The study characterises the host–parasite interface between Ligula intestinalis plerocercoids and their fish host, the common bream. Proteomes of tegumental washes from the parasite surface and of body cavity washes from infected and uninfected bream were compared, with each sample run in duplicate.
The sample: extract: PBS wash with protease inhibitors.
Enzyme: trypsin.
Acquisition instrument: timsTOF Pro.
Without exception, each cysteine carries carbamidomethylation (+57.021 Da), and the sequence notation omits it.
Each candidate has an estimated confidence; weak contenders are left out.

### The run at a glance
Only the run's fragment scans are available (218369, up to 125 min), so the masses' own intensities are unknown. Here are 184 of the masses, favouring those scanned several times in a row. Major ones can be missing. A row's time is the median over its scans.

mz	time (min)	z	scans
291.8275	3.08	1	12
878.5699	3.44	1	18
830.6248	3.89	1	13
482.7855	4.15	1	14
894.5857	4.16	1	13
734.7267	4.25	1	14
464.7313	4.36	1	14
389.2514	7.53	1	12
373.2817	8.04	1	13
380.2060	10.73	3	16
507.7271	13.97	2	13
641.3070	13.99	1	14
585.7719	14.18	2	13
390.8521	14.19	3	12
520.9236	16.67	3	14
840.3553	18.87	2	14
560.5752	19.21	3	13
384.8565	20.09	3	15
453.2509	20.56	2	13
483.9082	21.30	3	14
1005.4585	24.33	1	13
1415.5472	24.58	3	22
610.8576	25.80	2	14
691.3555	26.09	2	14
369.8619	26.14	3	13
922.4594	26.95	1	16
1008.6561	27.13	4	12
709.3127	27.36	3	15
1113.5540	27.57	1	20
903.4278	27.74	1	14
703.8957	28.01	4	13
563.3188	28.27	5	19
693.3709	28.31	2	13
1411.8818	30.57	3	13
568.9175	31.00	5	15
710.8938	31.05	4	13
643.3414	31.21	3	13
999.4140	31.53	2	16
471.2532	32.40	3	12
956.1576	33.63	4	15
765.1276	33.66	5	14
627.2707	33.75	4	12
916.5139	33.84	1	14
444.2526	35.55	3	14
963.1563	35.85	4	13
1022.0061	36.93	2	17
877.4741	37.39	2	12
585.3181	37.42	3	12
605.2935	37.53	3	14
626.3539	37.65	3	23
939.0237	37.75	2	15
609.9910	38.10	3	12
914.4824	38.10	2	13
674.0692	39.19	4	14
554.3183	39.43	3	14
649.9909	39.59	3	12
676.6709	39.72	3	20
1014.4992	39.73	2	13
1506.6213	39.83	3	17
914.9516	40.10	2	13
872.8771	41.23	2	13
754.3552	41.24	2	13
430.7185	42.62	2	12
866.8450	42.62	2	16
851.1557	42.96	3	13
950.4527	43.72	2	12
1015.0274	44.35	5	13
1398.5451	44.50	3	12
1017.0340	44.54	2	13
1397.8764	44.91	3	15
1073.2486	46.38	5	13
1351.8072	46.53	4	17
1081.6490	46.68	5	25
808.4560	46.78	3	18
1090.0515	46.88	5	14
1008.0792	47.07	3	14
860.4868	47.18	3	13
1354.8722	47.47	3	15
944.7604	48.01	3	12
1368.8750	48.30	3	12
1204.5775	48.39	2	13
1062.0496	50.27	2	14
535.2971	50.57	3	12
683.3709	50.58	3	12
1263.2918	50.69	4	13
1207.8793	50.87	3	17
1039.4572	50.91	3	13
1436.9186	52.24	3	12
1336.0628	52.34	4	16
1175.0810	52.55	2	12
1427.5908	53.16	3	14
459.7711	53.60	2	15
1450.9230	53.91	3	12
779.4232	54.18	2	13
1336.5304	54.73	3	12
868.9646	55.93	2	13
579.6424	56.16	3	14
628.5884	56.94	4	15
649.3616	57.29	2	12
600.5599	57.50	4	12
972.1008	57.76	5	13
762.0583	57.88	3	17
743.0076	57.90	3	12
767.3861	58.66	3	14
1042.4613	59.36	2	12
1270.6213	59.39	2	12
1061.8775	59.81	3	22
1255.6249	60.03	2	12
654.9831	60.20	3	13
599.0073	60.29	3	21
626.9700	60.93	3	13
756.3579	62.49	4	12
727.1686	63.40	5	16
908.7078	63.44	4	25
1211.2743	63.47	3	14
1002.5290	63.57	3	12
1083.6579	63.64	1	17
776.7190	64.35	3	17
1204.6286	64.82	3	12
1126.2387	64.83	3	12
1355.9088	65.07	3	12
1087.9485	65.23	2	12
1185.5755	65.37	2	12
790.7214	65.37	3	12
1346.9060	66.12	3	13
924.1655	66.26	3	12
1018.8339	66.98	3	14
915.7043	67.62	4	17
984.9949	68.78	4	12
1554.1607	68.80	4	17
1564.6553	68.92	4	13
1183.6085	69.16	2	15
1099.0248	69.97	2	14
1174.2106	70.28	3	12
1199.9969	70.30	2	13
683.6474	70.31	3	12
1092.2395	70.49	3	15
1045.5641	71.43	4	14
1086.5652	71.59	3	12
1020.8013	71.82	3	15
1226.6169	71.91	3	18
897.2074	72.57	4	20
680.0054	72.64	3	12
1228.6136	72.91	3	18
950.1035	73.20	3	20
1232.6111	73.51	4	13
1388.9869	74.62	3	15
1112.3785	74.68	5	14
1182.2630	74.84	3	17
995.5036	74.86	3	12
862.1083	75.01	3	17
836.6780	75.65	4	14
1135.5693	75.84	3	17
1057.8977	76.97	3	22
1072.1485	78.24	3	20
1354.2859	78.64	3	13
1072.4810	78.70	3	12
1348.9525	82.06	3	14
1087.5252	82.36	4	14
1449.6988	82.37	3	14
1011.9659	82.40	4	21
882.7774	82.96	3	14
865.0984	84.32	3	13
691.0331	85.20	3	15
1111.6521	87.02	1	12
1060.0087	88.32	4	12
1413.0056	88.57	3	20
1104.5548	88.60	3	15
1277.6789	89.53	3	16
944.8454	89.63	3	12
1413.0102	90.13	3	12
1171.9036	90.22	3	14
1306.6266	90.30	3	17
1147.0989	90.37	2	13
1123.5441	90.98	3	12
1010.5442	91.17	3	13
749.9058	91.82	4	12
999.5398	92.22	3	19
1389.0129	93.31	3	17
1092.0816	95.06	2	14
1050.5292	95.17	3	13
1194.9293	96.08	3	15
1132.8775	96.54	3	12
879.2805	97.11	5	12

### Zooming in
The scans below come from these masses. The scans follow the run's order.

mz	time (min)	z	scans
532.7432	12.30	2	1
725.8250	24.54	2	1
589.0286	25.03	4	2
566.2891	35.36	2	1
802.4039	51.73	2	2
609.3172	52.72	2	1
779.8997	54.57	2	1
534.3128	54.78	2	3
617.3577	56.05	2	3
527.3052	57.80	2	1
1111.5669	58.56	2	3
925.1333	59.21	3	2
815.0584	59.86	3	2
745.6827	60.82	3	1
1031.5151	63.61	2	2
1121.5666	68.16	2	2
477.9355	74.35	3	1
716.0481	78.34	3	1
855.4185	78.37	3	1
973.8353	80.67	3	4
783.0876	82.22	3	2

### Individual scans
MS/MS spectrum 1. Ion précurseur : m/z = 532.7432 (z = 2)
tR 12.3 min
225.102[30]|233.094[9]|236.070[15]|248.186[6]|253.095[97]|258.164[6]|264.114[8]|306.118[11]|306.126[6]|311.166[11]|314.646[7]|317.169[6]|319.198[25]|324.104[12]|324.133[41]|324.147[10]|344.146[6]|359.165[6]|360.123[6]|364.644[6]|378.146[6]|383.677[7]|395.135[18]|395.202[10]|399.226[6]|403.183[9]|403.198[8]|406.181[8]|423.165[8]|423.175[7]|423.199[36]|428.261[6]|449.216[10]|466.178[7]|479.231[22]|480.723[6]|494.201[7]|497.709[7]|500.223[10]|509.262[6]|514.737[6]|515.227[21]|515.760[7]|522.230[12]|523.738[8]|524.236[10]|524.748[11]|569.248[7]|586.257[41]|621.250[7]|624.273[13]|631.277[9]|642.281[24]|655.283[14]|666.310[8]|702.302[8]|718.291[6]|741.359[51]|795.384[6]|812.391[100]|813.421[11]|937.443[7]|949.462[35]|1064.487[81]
Possible peptides:
#1 DHAVYCATK - 0.99
Fragment ions: 812.391 = y7 | 253.095 = b2 | 1064.487 = parent | 741.359 = y6 | 324.133 = b3 | 586.257 = b5 | 423.199 = b4 | 949.462 = y8 | 225.102 = a2 | 319.198 = y3 | 642.281 = y5 | 479.231 = y4 | 624.273 = y5-H2O | 324.104 = YC internal | 306.118 = b3-H2O | 524.236 = parent-NH3^2+ | 395.202 = a4 | 523.738 = parent-H2O^2+ | 795.384 = y7-NH3 | 364.644 = b6-H2O^2+

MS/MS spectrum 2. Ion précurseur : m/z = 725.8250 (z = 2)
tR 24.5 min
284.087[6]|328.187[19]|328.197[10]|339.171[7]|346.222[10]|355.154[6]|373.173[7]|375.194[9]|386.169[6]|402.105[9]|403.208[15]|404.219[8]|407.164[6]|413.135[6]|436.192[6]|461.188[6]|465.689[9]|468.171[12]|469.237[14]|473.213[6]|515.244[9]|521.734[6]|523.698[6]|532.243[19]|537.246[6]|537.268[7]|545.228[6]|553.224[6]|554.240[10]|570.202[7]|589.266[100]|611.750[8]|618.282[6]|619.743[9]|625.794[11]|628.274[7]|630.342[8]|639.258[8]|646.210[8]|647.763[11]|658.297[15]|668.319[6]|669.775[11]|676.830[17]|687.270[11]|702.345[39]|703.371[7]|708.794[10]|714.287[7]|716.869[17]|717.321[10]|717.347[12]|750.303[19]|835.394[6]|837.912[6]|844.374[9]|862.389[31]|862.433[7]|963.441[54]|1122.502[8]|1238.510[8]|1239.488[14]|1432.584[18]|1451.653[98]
Possible peptides:
#1 IVDCTCLGEGNGR - 0.99
Fragment ions: 589.266 = b5 | 963.441 = y9 | 702.345 = y7 | 862.389 = b7 | 532.243 = y5 | 328.187 = b3 | 403.208 = y4 | 717.321 = parent-NH3^2+ | 619.743 = y11^2+ | 844.374 = b7-H2O | 1238.510 = y11 | 553.224 = y10-H2O^2+ | 473.213 = y9-H2O^2+

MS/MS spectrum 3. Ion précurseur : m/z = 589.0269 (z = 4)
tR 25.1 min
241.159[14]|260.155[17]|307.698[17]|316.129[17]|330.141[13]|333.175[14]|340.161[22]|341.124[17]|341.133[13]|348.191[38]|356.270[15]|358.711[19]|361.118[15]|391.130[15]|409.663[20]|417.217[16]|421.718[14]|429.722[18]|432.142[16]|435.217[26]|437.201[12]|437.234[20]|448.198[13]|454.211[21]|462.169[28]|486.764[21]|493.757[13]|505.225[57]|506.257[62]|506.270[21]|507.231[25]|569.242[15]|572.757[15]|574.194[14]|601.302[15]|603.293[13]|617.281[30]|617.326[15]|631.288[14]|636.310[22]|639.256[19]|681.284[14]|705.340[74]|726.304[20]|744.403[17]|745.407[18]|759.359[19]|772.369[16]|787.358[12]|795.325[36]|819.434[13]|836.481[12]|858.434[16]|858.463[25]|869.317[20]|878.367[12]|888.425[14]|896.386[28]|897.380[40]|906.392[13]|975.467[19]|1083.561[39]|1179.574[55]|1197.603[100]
Possible peptides: unknown

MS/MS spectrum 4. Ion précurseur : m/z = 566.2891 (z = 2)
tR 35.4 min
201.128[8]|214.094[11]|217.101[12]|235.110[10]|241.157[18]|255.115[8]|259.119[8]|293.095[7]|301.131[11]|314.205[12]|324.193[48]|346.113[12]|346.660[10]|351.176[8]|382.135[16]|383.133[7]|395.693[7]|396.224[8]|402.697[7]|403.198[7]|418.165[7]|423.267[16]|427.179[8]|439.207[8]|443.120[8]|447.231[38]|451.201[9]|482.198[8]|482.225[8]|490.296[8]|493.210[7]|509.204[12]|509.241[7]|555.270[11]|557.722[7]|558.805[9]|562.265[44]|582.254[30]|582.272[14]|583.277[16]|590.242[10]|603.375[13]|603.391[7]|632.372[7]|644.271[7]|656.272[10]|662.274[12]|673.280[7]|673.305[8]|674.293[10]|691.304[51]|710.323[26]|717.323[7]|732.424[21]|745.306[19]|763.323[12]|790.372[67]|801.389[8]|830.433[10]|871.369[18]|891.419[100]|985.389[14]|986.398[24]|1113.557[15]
Possible peptides:
#1 [+27.9949]-VITVEDHYK - 0.85
Fragment ions: 891.419 = y7 | 790.372 = y6 | 691.304 = y5 | 324.193 = b3-H2O | 562.265 = y4 | 447.231 = y3 | 241.157 = b2 | 423.267 = b4-H2O | 382.135 = EDH internal | 314.205 = a3 | 301.131 = HY internal | 673.305 = y5-H2O | 403.198 = b7-H2O^2+ isotope | 402.697 = b7-H2O^2+ | 395.693 = y6^2+

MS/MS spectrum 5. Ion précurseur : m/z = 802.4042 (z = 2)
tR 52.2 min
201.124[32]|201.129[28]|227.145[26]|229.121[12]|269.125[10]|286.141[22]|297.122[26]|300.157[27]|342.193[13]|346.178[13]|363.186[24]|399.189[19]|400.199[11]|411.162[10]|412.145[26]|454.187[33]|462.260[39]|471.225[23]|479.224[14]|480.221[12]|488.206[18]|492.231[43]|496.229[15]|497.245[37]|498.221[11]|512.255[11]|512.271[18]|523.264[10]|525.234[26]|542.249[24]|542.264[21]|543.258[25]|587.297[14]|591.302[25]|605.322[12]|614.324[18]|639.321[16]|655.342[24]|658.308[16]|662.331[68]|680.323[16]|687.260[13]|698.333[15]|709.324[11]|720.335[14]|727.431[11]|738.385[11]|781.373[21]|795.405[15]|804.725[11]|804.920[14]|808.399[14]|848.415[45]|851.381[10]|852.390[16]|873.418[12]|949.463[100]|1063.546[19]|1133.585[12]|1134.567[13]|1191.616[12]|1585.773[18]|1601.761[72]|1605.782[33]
Possible peptides:
#1 DLANGAITWAEVESK - 0.99
Fragment ions: 949.463 = y8 | 662.331 = y6 | 848.415 = y7 | 462.260 = y4 | 454.187 = b5-NH3 | 201.124 = a2 | 300.157 = b3 | 525.234 = b6-NH3 | 591.302 = y5 | 655.342 = b7 | 363.186 = y3 | 471.225 = b5 | 542.264 = b6 | 587.297 = y11-NH3^2+ | 1133.585 = y10 | 229.121 = b2 | 738.385 = b8-H2O | 523.264 = y9-NH3^2+

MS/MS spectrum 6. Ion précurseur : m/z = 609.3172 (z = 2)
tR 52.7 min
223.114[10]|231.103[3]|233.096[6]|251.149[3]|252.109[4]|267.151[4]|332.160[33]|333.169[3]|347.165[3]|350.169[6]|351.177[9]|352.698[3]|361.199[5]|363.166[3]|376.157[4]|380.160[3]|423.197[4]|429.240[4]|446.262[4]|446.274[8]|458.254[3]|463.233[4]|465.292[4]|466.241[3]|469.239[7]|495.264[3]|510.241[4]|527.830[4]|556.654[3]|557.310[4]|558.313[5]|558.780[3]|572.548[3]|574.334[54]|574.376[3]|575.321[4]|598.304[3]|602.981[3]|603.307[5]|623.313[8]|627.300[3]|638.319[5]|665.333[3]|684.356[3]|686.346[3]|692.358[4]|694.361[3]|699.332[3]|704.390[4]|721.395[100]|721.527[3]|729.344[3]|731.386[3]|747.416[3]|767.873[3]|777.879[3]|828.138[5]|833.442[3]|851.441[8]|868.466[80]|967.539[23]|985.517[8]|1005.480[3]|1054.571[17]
Possible peptides:
#1 YSVFFQSLAR - 0.99
Fragment ions: 721.395 = y6 | 868.466 = y7 | 574.334 = y5 | 332.160 = b3-H2O | 967.539 = y8 | 1054.571 = y9 | 851.441 = y7-NH3 | 446.274 = y4 | 350.169 = b3 | 233.096 = b2-H2O | 361.199 = y6^2+ | 557.310 = y5-NH3 | 429.240 = y4-NH3 | 363.166 = FQS internal

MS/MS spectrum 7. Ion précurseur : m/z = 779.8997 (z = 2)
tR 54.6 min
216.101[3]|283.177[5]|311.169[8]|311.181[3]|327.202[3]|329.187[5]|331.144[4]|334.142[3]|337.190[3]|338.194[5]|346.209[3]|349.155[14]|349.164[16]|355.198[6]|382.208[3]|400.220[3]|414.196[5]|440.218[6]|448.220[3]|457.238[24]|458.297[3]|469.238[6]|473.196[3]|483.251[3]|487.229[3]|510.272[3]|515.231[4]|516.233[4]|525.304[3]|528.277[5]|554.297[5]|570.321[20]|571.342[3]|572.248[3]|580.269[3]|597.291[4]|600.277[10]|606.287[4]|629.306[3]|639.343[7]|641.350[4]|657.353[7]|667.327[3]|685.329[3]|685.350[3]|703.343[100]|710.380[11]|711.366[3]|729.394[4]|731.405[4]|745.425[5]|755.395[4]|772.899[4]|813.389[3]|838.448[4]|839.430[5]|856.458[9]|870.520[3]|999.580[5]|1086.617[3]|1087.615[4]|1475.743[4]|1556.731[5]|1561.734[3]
Possible peptides:
#1 NTLQLSAQPGSLCGL - 0.50
#2 NTLQLSAQPGSLCGI - 0.50
Leucine and isoleucine cannot be told apart here.
Fragment ions, taking the likeliest candidate: 703.343 = y7 | 457.238 = b4 | 570.321 = b5 | 349.155 = y3 | 710.380 = b7-H2O | 856.458 = b8 | 311.169 = b3-H2O | 657.353 = b6 | 639.343 = b6-H2O | 440.218 = b4-NH3 | 355.198 = PGSL internal | 329.187 = b3 | 839.430 = b8-NH3 | 606.287 = y6 | 331.144 = y3-H2O | 838.448 = b8-H2O | 515.231 = PGSLC internal | 572.248 = PGSLCG internal | 685.329 = y7-H2O | 216.101 = b2 | 400.220 = QLSA internal | 711.366 = b7-NH3 | 813.389 = y8-H2O

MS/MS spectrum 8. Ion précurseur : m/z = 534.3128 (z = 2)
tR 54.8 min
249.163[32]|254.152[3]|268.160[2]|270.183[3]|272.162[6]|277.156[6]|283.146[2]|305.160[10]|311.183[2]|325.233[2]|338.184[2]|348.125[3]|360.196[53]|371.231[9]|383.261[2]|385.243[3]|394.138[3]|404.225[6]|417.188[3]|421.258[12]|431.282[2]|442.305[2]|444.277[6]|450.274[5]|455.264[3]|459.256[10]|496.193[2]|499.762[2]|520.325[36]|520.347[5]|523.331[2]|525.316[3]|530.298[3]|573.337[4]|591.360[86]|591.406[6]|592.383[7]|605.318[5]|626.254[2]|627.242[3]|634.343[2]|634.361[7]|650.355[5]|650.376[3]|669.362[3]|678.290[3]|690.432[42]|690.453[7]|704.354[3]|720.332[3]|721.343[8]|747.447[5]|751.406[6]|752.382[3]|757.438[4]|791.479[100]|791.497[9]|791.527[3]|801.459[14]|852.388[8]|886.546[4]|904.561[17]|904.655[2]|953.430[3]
Possible peptides:
#1 YLTVAAIFR[+14.0157] - 0.65
Fragment ions: 791.479 = y7 | 591.360 = y5 | 360.196 = b3-H2O | 690.432 = y6 | 520.325 = y4 | 249.163 = a2 | 904.561 = y8 | 459.256 = b4-H2O | 277.156 = b2 | 444.277 = y8-NH3^2+ | 272.162 = TVA internal | 886.546 = y8-H2O | 525.316 = parent-H2O^2+ | 254.152 = TVA-H2O internal | 530.298 = b5-H2O | 385.243 = LTVA internal

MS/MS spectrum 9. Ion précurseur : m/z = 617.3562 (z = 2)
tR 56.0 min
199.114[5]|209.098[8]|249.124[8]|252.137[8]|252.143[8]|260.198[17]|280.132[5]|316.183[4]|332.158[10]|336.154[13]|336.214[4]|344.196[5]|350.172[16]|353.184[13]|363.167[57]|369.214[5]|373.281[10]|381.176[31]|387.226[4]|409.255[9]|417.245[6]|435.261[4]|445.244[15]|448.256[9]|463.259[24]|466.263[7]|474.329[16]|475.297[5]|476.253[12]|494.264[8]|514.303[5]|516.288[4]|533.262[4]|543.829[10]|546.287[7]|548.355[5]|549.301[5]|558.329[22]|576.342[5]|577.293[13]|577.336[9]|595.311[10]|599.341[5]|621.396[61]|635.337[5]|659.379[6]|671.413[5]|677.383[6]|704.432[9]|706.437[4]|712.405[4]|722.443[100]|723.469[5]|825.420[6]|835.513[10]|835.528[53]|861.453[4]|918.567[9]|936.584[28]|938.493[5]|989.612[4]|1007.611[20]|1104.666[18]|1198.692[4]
Possible peptides:
#1 EPATLTFTILK - 0.99
Fragment ions: 722.443 = y6 | 621.396 = y5 | 835.528 = y7 | 381.176 = b4-H2O | 936.584 = y8 | 463.259 = TLTF internal | 1007.611 = y9 | 1104.666 = y10 | 260.198 = y2 | 350.172 = TFT internal | 474.329 = y4 | 595.311 = b6-H2O | 543.829 = y10-H2O^2+ | 332.158 = TFT-H2O internal | 373.281 = y3 | 918.567 = y8-H2O | 704.432 = y6-H2O | 249.124 = TF internal | 494.264 = b5-H2O | 280.132 = b3-H2O | 989.612 = y9-H2O | 387.226 = ATLT internal

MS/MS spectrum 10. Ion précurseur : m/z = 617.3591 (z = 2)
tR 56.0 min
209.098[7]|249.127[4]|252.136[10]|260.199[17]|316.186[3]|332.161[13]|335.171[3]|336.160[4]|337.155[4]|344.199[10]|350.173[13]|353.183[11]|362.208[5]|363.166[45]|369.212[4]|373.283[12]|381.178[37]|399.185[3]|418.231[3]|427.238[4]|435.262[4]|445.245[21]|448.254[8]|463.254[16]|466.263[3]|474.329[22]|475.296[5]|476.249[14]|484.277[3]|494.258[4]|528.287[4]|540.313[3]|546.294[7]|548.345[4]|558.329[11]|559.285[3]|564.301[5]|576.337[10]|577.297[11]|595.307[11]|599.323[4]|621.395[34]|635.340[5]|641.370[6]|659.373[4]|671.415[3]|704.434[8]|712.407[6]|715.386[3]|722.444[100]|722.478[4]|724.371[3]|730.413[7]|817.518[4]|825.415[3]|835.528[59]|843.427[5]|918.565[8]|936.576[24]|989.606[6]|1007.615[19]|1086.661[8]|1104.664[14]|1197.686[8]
Same precursor as scan 9 and at about the same time. The peaks in common include that scan's y3, y4, y5, y6, y7, y8, y9 and y10.
Possible peptides:
#1 EPATLTFTILK - 0.99
Fragment ions: 722.444 = y6 | 835.528 = y7 | 381.178 = b4-H2O | 621.395 = y5 | 936.576 = y8 | 474.329 = y4 | 1007.615 = y9 | 260.199 = y2 | 463.254 = TLTF internal | 1104.664 = y10 | 350.173 = TFT internal | 332.161 = TFT-H2O internal | 373.283 = y3 | 595.307 = b6-H2O | 344.199 = LTF-H2O internal | 918.565 = y8-H2O | 1086.661 = y10-H2O | 704.434 = y6-H2O | 989.606 = y9-H2O | 362.208 = LTF internal | 843.427 = b8-H2O | 494.258 = b5-H2O | 817.518 = y7-H2O | 316.186 = TLT internal | 399.185 = b4 | 484.277 = PATLT internal

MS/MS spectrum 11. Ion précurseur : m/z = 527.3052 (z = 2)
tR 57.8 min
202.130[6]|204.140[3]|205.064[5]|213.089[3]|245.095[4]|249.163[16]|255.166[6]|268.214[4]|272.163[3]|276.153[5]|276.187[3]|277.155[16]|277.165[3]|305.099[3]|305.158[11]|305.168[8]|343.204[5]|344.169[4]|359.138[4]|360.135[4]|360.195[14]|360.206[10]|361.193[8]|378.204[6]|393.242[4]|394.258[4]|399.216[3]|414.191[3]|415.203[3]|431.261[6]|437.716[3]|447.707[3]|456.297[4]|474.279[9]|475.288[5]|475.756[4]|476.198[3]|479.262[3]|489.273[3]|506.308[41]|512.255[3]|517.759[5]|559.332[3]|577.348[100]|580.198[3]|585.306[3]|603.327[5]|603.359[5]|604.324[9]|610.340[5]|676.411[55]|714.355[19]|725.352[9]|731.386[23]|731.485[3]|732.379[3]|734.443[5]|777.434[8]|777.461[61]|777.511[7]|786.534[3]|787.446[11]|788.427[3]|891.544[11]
Possible peptides:
#1 YLTVAAIFR - 0.99
Fragment ions: 577.348 = y5 | 777.461 = y7 | 676.411 = y6 | 506.308 = y4 | 277.155 = b2 | 249.163 = a2 | 360.195 = b3-H2O | 305.158 = y2-NH3 | 378.204 = b3 | 272.163 = TVA internal

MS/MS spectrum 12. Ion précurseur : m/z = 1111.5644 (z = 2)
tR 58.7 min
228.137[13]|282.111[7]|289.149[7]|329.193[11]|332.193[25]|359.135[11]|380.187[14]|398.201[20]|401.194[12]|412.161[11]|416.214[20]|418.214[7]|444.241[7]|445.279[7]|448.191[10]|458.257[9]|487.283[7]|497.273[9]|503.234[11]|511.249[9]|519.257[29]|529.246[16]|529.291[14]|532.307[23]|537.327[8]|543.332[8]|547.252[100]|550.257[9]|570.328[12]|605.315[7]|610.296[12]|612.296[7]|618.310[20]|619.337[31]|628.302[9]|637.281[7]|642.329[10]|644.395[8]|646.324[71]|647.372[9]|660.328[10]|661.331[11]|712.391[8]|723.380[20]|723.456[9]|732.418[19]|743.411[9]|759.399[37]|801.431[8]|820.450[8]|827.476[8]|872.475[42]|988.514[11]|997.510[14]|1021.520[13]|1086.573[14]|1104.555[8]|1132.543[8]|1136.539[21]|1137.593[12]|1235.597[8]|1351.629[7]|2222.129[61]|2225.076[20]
Possible peptides:
#1 VMSTGAVLLDVDDSSLSSIGQK - 0.99
Fragment ions: 547.252 = b6 | 646.324 = b7 | 872.475 = b9 | 759.399 = b8 | 619.337 = y6 | 519.257 = a6 | 332.193 = y3 | 532.307 = y5 | 1136.539 = y11 | 618.310 = y12^2+ | 732.418 = y7 | 529.246 = b6-H2O | 1086.573 = b11 | 1021.520 = y10 | 628.302 = b7-H2O | 801.431 = y8-H2O | 1235.597 = y12 | 445.279 = y4

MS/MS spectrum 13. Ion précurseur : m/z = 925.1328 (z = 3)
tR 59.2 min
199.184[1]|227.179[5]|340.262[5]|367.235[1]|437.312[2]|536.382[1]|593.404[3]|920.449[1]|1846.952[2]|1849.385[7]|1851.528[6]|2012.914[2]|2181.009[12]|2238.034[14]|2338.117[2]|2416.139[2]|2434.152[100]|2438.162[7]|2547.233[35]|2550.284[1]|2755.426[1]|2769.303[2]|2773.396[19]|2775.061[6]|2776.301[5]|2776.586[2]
Possible peptides:
#1 LILPVGPAGGNQMLEQYDKLEDGSTK - 0.60
Fragment ions: 2434.152 = y23 | 2547.233 = y24 | 2773.396 = parent | 2238.034 = y21 | 2181.009 = y20 | 340.262 = b3 | 227.179 = b2 | 593.404 = b6 | 2416.139 = y23-H2O | 437.312 = b4 | 2012.914 = y18 | 536.382 = b5 | 199.184 = a2 | 367.235 = LPVG internal

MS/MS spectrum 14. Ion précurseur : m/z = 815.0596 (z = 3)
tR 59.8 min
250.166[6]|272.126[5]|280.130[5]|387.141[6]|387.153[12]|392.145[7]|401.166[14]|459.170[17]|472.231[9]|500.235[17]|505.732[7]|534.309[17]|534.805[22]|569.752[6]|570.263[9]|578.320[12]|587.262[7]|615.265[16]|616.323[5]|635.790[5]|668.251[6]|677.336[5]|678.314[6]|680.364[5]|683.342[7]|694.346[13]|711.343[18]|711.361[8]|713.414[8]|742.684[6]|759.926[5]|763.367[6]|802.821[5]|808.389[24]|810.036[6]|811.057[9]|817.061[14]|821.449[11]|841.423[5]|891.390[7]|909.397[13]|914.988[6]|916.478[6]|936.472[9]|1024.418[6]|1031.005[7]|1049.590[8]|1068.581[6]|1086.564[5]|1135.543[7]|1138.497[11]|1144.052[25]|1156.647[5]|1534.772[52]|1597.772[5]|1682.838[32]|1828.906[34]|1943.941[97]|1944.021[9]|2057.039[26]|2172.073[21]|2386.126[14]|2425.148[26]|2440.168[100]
Possible peptides:
#1 GVDDLDFFIGDEAIDKPNYATK - 0.99
Fragment ions: 1943.941 = y17 | 1534.772 = y14 | 1828.906 = y16 | 2057.039 = y18 | 1144.052 = y20^2+ | 2172.073 = y19 | 711.343 = y13^2+ | 459.170 = DDLD internal | 500.235 = b5 | 615.265 = b6 | 2386.126 = y21 | 909.397 = b8 | 387.153 = b4 | 821.449 = y7 | 936.472 = y8 | 891.390 = b8-H2O | 1135.543 = y20-NH3^2+ | 272.126 = b3 | 616.323 = y11-H2O^2+ | 841.423 = y15^2+

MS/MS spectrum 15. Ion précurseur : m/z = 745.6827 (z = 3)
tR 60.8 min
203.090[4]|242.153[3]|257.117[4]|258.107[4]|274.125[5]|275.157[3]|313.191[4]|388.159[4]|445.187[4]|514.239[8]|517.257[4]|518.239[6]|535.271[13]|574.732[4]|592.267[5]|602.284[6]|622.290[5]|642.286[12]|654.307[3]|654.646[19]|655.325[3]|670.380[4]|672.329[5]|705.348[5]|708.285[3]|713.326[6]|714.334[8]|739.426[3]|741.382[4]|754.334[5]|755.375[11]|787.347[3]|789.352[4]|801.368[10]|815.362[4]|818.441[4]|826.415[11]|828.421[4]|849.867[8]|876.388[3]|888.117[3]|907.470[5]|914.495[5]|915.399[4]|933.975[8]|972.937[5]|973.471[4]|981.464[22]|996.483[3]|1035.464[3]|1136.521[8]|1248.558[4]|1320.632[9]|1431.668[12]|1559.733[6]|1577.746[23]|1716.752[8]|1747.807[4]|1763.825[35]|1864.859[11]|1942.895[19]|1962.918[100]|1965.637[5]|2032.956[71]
Possible peptides:
#1 AMAPTWEQLASSFEHSDSIK - 0.90
Fragment ions: 2032.956 = y18 | 1763.825 = y15 | 1577.746 = y14 | 981.464 = y17^2+ | 654.646 = y17^3+ | 642.286 = PTWEQ internal | 1431.668 = y13-NH3 | 1864.859 = y16 | 755.375 = PTWEQL internal | 1320.632 = y12 | 1136.521 = y10 | 1559.733 = y14-H2O | 274.125 = b3 | 972.937 = y17-NH3^2+ | 915.399 = b8 | 787.347 = b7

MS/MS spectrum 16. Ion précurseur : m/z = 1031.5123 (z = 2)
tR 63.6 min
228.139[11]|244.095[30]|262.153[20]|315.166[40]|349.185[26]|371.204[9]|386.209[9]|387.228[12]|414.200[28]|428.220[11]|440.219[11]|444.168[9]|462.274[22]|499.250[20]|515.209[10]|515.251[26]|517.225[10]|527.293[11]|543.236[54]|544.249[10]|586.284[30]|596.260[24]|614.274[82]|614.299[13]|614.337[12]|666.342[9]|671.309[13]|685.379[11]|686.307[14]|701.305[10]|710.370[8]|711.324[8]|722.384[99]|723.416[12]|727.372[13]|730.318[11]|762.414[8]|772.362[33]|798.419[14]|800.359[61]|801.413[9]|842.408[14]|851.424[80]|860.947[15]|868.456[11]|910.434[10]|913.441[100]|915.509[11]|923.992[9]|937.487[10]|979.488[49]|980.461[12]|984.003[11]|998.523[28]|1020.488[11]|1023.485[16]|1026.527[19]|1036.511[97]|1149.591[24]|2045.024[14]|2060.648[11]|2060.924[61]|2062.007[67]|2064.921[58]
Possible peptides:
#1 DAGVAEAWLLGQEPYLSSR - 0.99
Fragment ions: 913.441 = b9 | 722.384 = y6 | 1036.511 = y9 | 614.274 = b7 | 851.424 = y7 | 800.359 = b8 | 543.236 = b6 | 979.488 = y8 | 772.362 = a8 | 244.095 = b3 | 586.284 = a7 | 414.200 = b5 | 349.185 = y3 | 515.251 = a6 | 596.260 = b7-H2O | 1149.591 = y10 | 462.274 = y4 | 262.153 = y2 | 1026.527 = b10

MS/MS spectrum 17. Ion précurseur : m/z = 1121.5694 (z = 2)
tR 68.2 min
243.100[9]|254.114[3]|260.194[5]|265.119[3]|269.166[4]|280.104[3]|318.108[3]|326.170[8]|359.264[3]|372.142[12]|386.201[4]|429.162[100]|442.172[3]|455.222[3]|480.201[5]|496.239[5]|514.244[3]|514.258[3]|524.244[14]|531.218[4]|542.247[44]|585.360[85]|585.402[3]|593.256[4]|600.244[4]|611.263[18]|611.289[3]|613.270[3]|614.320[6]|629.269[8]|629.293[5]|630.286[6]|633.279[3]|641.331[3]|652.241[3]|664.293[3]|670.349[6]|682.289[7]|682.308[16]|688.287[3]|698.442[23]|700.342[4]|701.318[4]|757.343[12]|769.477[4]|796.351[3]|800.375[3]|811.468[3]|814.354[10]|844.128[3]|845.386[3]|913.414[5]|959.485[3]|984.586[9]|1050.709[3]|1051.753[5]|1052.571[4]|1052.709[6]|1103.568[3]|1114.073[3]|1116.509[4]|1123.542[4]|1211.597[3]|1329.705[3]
Possible peptides:
#1 [+42.0106]-AEEGIAAGGVM[+15.9949]DVNTALPEVLK - 0.90
Fragment ions: 429.162 = b4 | 585.360 = y5 | 542.247 = b5 | 698.442 = y6 | 524.244 = b5-H2O | 372.142 = b3 | 984.586 = y9 | 243.100 = b2 | 326.170 = PEV internal | 260.194 = y2 | 386.201 = VNTA internal | 769.477 = y7 | 359.264 = y3

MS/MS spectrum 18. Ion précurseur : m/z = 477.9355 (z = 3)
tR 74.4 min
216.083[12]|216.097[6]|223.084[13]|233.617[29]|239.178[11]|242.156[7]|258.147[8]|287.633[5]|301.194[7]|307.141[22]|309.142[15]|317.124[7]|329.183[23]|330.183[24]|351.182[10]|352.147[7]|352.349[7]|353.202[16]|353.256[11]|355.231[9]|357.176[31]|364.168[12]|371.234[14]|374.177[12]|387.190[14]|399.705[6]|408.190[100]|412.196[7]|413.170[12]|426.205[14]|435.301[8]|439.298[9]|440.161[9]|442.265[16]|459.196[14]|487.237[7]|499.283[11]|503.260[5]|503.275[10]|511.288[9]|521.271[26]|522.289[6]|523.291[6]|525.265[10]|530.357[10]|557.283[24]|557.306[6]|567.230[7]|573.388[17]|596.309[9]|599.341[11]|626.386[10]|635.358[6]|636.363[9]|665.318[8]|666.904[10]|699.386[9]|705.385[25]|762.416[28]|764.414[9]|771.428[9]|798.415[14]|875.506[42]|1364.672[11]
Possible peptides:
#1 DIASGLIGALLTCK - 0.99
Fragment ions: 408.190 = y3 | 875.506 = y8 | 762.416 = y7 | 521.271 = y4 | 705.385 = y6 | 557.283 = b6 | 329.183 = IASG internal | 307.141 = y2 | 353.202 = y6^2+ | 387.190 = b4 | 426.205 = b5-H2O | 355.231 = LIGA internal | 258.147 = SGL internal | 216.097 = ASG internal | 503.260 = y4-H2O

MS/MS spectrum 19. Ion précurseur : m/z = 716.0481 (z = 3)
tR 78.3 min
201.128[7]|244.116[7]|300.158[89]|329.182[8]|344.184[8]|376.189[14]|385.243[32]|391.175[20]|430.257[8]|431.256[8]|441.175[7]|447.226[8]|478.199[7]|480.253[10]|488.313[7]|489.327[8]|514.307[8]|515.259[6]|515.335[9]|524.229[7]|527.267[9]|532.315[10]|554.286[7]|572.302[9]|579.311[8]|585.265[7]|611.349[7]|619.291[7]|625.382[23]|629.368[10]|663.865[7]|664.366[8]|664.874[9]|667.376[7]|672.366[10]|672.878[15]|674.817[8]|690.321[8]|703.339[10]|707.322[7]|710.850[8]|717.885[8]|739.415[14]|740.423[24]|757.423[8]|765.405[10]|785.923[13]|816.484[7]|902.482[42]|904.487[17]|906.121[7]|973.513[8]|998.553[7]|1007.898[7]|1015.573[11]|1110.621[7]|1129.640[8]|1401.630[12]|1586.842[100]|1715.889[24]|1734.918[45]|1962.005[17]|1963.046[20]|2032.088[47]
Possible peptides:
#1 LADLFGWSQLIYNHLTVR - 0.99
Fragment ions: 1586.842 = y13 | 300.158 = b3 | 902.482 = y7 | 1715.889 = y14-H2O | 625.382 = y5 | 391.175 = FGW internal | 1962.005 = y16 | 739.415 = y6 | 1015.573 = y8 | 765.405 = y12^2+ | 672.366 = y11^2+ | 664.366 = y11-NH3^2+ isotope | 329.182 = SQL internal | 1110.621 = y9-H2O | 998.553 = y8-NH3 | 488.313 = y4 | 663.865 = y11-NH3^2+ | 515.259 = WSQL internal

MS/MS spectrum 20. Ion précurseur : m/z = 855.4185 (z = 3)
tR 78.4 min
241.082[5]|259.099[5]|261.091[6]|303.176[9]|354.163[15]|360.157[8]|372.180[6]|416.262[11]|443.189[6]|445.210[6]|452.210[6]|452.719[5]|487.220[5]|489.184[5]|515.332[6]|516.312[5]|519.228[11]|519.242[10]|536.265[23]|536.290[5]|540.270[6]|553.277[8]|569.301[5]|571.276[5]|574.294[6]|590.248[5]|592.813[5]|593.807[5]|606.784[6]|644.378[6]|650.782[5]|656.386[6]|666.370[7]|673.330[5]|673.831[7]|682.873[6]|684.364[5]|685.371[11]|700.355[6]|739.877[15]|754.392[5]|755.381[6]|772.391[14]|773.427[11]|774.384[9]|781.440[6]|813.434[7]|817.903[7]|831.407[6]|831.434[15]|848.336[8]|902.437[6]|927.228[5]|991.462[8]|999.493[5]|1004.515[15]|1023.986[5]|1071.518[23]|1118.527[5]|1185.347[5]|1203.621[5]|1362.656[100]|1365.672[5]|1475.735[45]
Possible peptides:
#1 EEIFGPVMSVLPFDTEEEVLQR - 0.99
Fragment ions: 1362.656 = y11 | 1475.735 = y12 | 1071.518 = b10-H2O | 831.434 = y14^2+ | 354.163 = b3-H2O | 772.391 = b7 | 416.262 = y3 | 773.427 = y6 | 519.242 = b4 | 303.176 = y2 | 360.157 = PFD internal | 644.378 = y5 | 372.180 = b3 | 515.332 = y4 | 673.330 = b6 | 590.248 = PFDTE internal | 241.082 = b2-H2O | 489.184 = TEEE internal | 1118.527 = y9 | 754.392 = b7-H2O

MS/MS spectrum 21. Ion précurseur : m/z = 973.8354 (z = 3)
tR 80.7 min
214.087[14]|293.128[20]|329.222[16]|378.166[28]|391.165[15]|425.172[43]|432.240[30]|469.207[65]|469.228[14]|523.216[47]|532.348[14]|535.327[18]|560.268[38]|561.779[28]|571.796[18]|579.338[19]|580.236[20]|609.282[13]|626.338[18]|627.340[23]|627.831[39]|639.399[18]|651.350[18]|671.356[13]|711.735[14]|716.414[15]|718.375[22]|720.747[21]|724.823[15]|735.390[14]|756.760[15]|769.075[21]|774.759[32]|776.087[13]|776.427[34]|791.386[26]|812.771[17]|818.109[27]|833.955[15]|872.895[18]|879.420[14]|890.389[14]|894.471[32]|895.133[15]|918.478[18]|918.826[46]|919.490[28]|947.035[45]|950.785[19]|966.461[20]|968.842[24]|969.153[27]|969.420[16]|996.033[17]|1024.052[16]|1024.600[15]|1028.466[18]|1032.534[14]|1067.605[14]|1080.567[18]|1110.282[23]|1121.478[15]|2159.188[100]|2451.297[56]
Possible peptides:
#1 DRPHERPPFSQISVQLNRMQEARK - 0.35
Fragment ions: 894.471 = y15^2+ | 791.386 = b6 | 918.478 = y7 | 1032.534 = y8

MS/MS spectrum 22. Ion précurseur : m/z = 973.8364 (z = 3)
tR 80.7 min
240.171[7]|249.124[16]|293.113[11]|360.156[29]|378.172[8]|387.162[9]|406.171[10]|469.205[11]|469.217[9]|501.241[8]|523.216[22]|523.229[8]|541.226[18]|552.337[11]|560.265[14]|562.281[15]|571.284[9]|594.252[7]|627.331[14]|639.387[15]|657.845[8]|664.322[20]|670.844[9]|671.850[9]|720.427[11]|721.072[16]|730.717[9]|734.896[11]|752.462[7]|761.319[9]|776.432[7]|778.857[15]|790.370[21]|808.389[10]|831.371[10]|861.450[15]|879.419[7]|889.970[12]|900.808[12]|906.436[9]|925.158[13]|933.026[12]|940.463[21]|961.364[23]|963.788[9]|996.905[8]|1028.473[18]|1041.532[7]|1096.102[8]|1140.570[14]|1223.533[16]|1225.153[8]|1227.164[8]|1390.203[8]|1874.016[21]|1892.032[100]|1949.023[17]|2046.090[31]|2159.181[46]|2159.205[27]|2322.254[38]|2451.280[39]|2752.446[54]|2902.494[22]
Possible peptides:
#1 HSLYYIYTALSRPVNLPGIYEFTAM - 0.85
Fragment ions: 1892.032 = b16 | 2752.446 = b24-H2O | 2159.181 = b19 | 2451.280 = b21 | 2322.254 = b20 | 2046.090 = b18 | 1874.016 = b16-H2O | 940.463 = b7 | 664.322 = b5 | 1028.473 = y9 | 249.124 = FT internal | 861.450 = y22^3+ | 889.970 = b15^2+ | 734.896 = b12^2+ | 293.113 = YE internal | 761.319 = y6 | 469.217 = y4 | 501.241 = b4

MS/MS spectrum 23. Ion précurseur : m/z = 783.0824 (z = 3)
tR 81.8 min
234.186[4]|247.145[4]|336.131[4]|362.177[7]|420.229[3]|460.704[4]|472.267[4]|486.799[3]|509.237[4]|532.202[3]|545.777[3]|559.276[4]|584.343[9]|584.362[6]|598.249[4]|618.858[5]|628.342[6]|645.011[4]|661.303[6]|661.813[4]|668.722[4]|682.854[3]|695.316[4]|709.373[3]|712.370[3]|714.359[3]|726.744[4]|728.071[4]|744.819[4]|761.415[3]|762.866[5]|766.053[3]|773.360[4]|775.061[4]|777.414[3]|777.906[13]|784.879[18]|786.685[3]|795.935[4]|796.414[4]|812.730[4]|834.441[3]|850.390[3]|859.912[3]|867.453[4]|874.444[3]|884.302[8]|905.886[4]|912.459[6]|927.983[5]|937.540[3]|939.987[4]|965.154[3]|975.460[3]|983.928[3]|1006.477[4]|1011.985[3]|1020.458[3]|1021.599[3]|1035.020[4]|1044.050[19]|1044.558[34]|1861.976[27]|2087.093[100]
Possible peptides:
#1 IFHAPNASAPSSSLSTFKDKNK - 0.30
#2 TPRGTEPQPQHPPTIELRHR - 0.15
More than one peptide fits the precursor and some of the fragments.
Fragment ions, taking the likeliest candidate: 2087.093 = b20 | 1044.558 = b20^2+ isotope | 1861.976 = y18-NH3 | 1044.050 = b20^2+ | 784.879 = b16^2+ | 939.987 = y18^2+ | 1035.020 = b20-H2O^2+ | 559.276 = PSSSLS internal | 777.414 = parent-NH3^3+ | 834.441 = y16^2+

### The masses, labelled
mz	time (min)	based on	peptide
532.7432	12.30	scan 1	DHAVYCATK
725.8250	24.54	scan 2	IVDCTCLGEGNGR
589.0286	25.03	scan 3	no label
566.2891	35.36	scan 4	[+27.9949]-VITVEDHYK
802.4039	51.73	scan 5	DLANGAITWAEVESK
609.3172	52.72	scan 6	YSVFFQSLAR
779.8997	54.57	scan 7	NTLQLSAQPGSLCGL (I or L uncertain)
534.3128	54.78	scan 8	YLTVAAIFR[+14.0157] (uncertain)
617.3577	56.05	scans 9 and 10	EPATLTFTILK
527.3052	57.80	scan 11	YLTVAAIFR
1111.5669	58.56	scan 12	VMSTGAVLLDVDDSSLSSIGQK
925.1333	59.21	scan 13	LILPVGPAGGNQMLEQYDKLEDGSTK (uncertain)
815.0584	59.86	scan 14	GVDDLDFFIGDEAIDKPNYATK
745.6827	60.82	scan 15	AMAPTWEQLASSFEHSDSIK
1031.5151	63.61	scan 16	DAGVAEAWLLGQEPYLSSR
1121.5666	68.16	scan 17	[+42.0106]-AEEGIAAGGVM[+15.9949]DVNTALPEVLK
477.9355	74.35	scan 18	DIASGLIGALLTCK
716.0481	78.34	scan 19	LADLFGWSQLIYNHLTVR
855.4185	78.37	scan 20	EEIFGPVMSVLPFDTEEEVLQR
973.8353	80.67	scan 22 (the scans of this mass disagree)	HSLYYIYTALSRPVNLPGIYEFTAM
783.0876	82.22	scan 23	IFHAPNASAPSSSLSTFKDKNK (only a guess)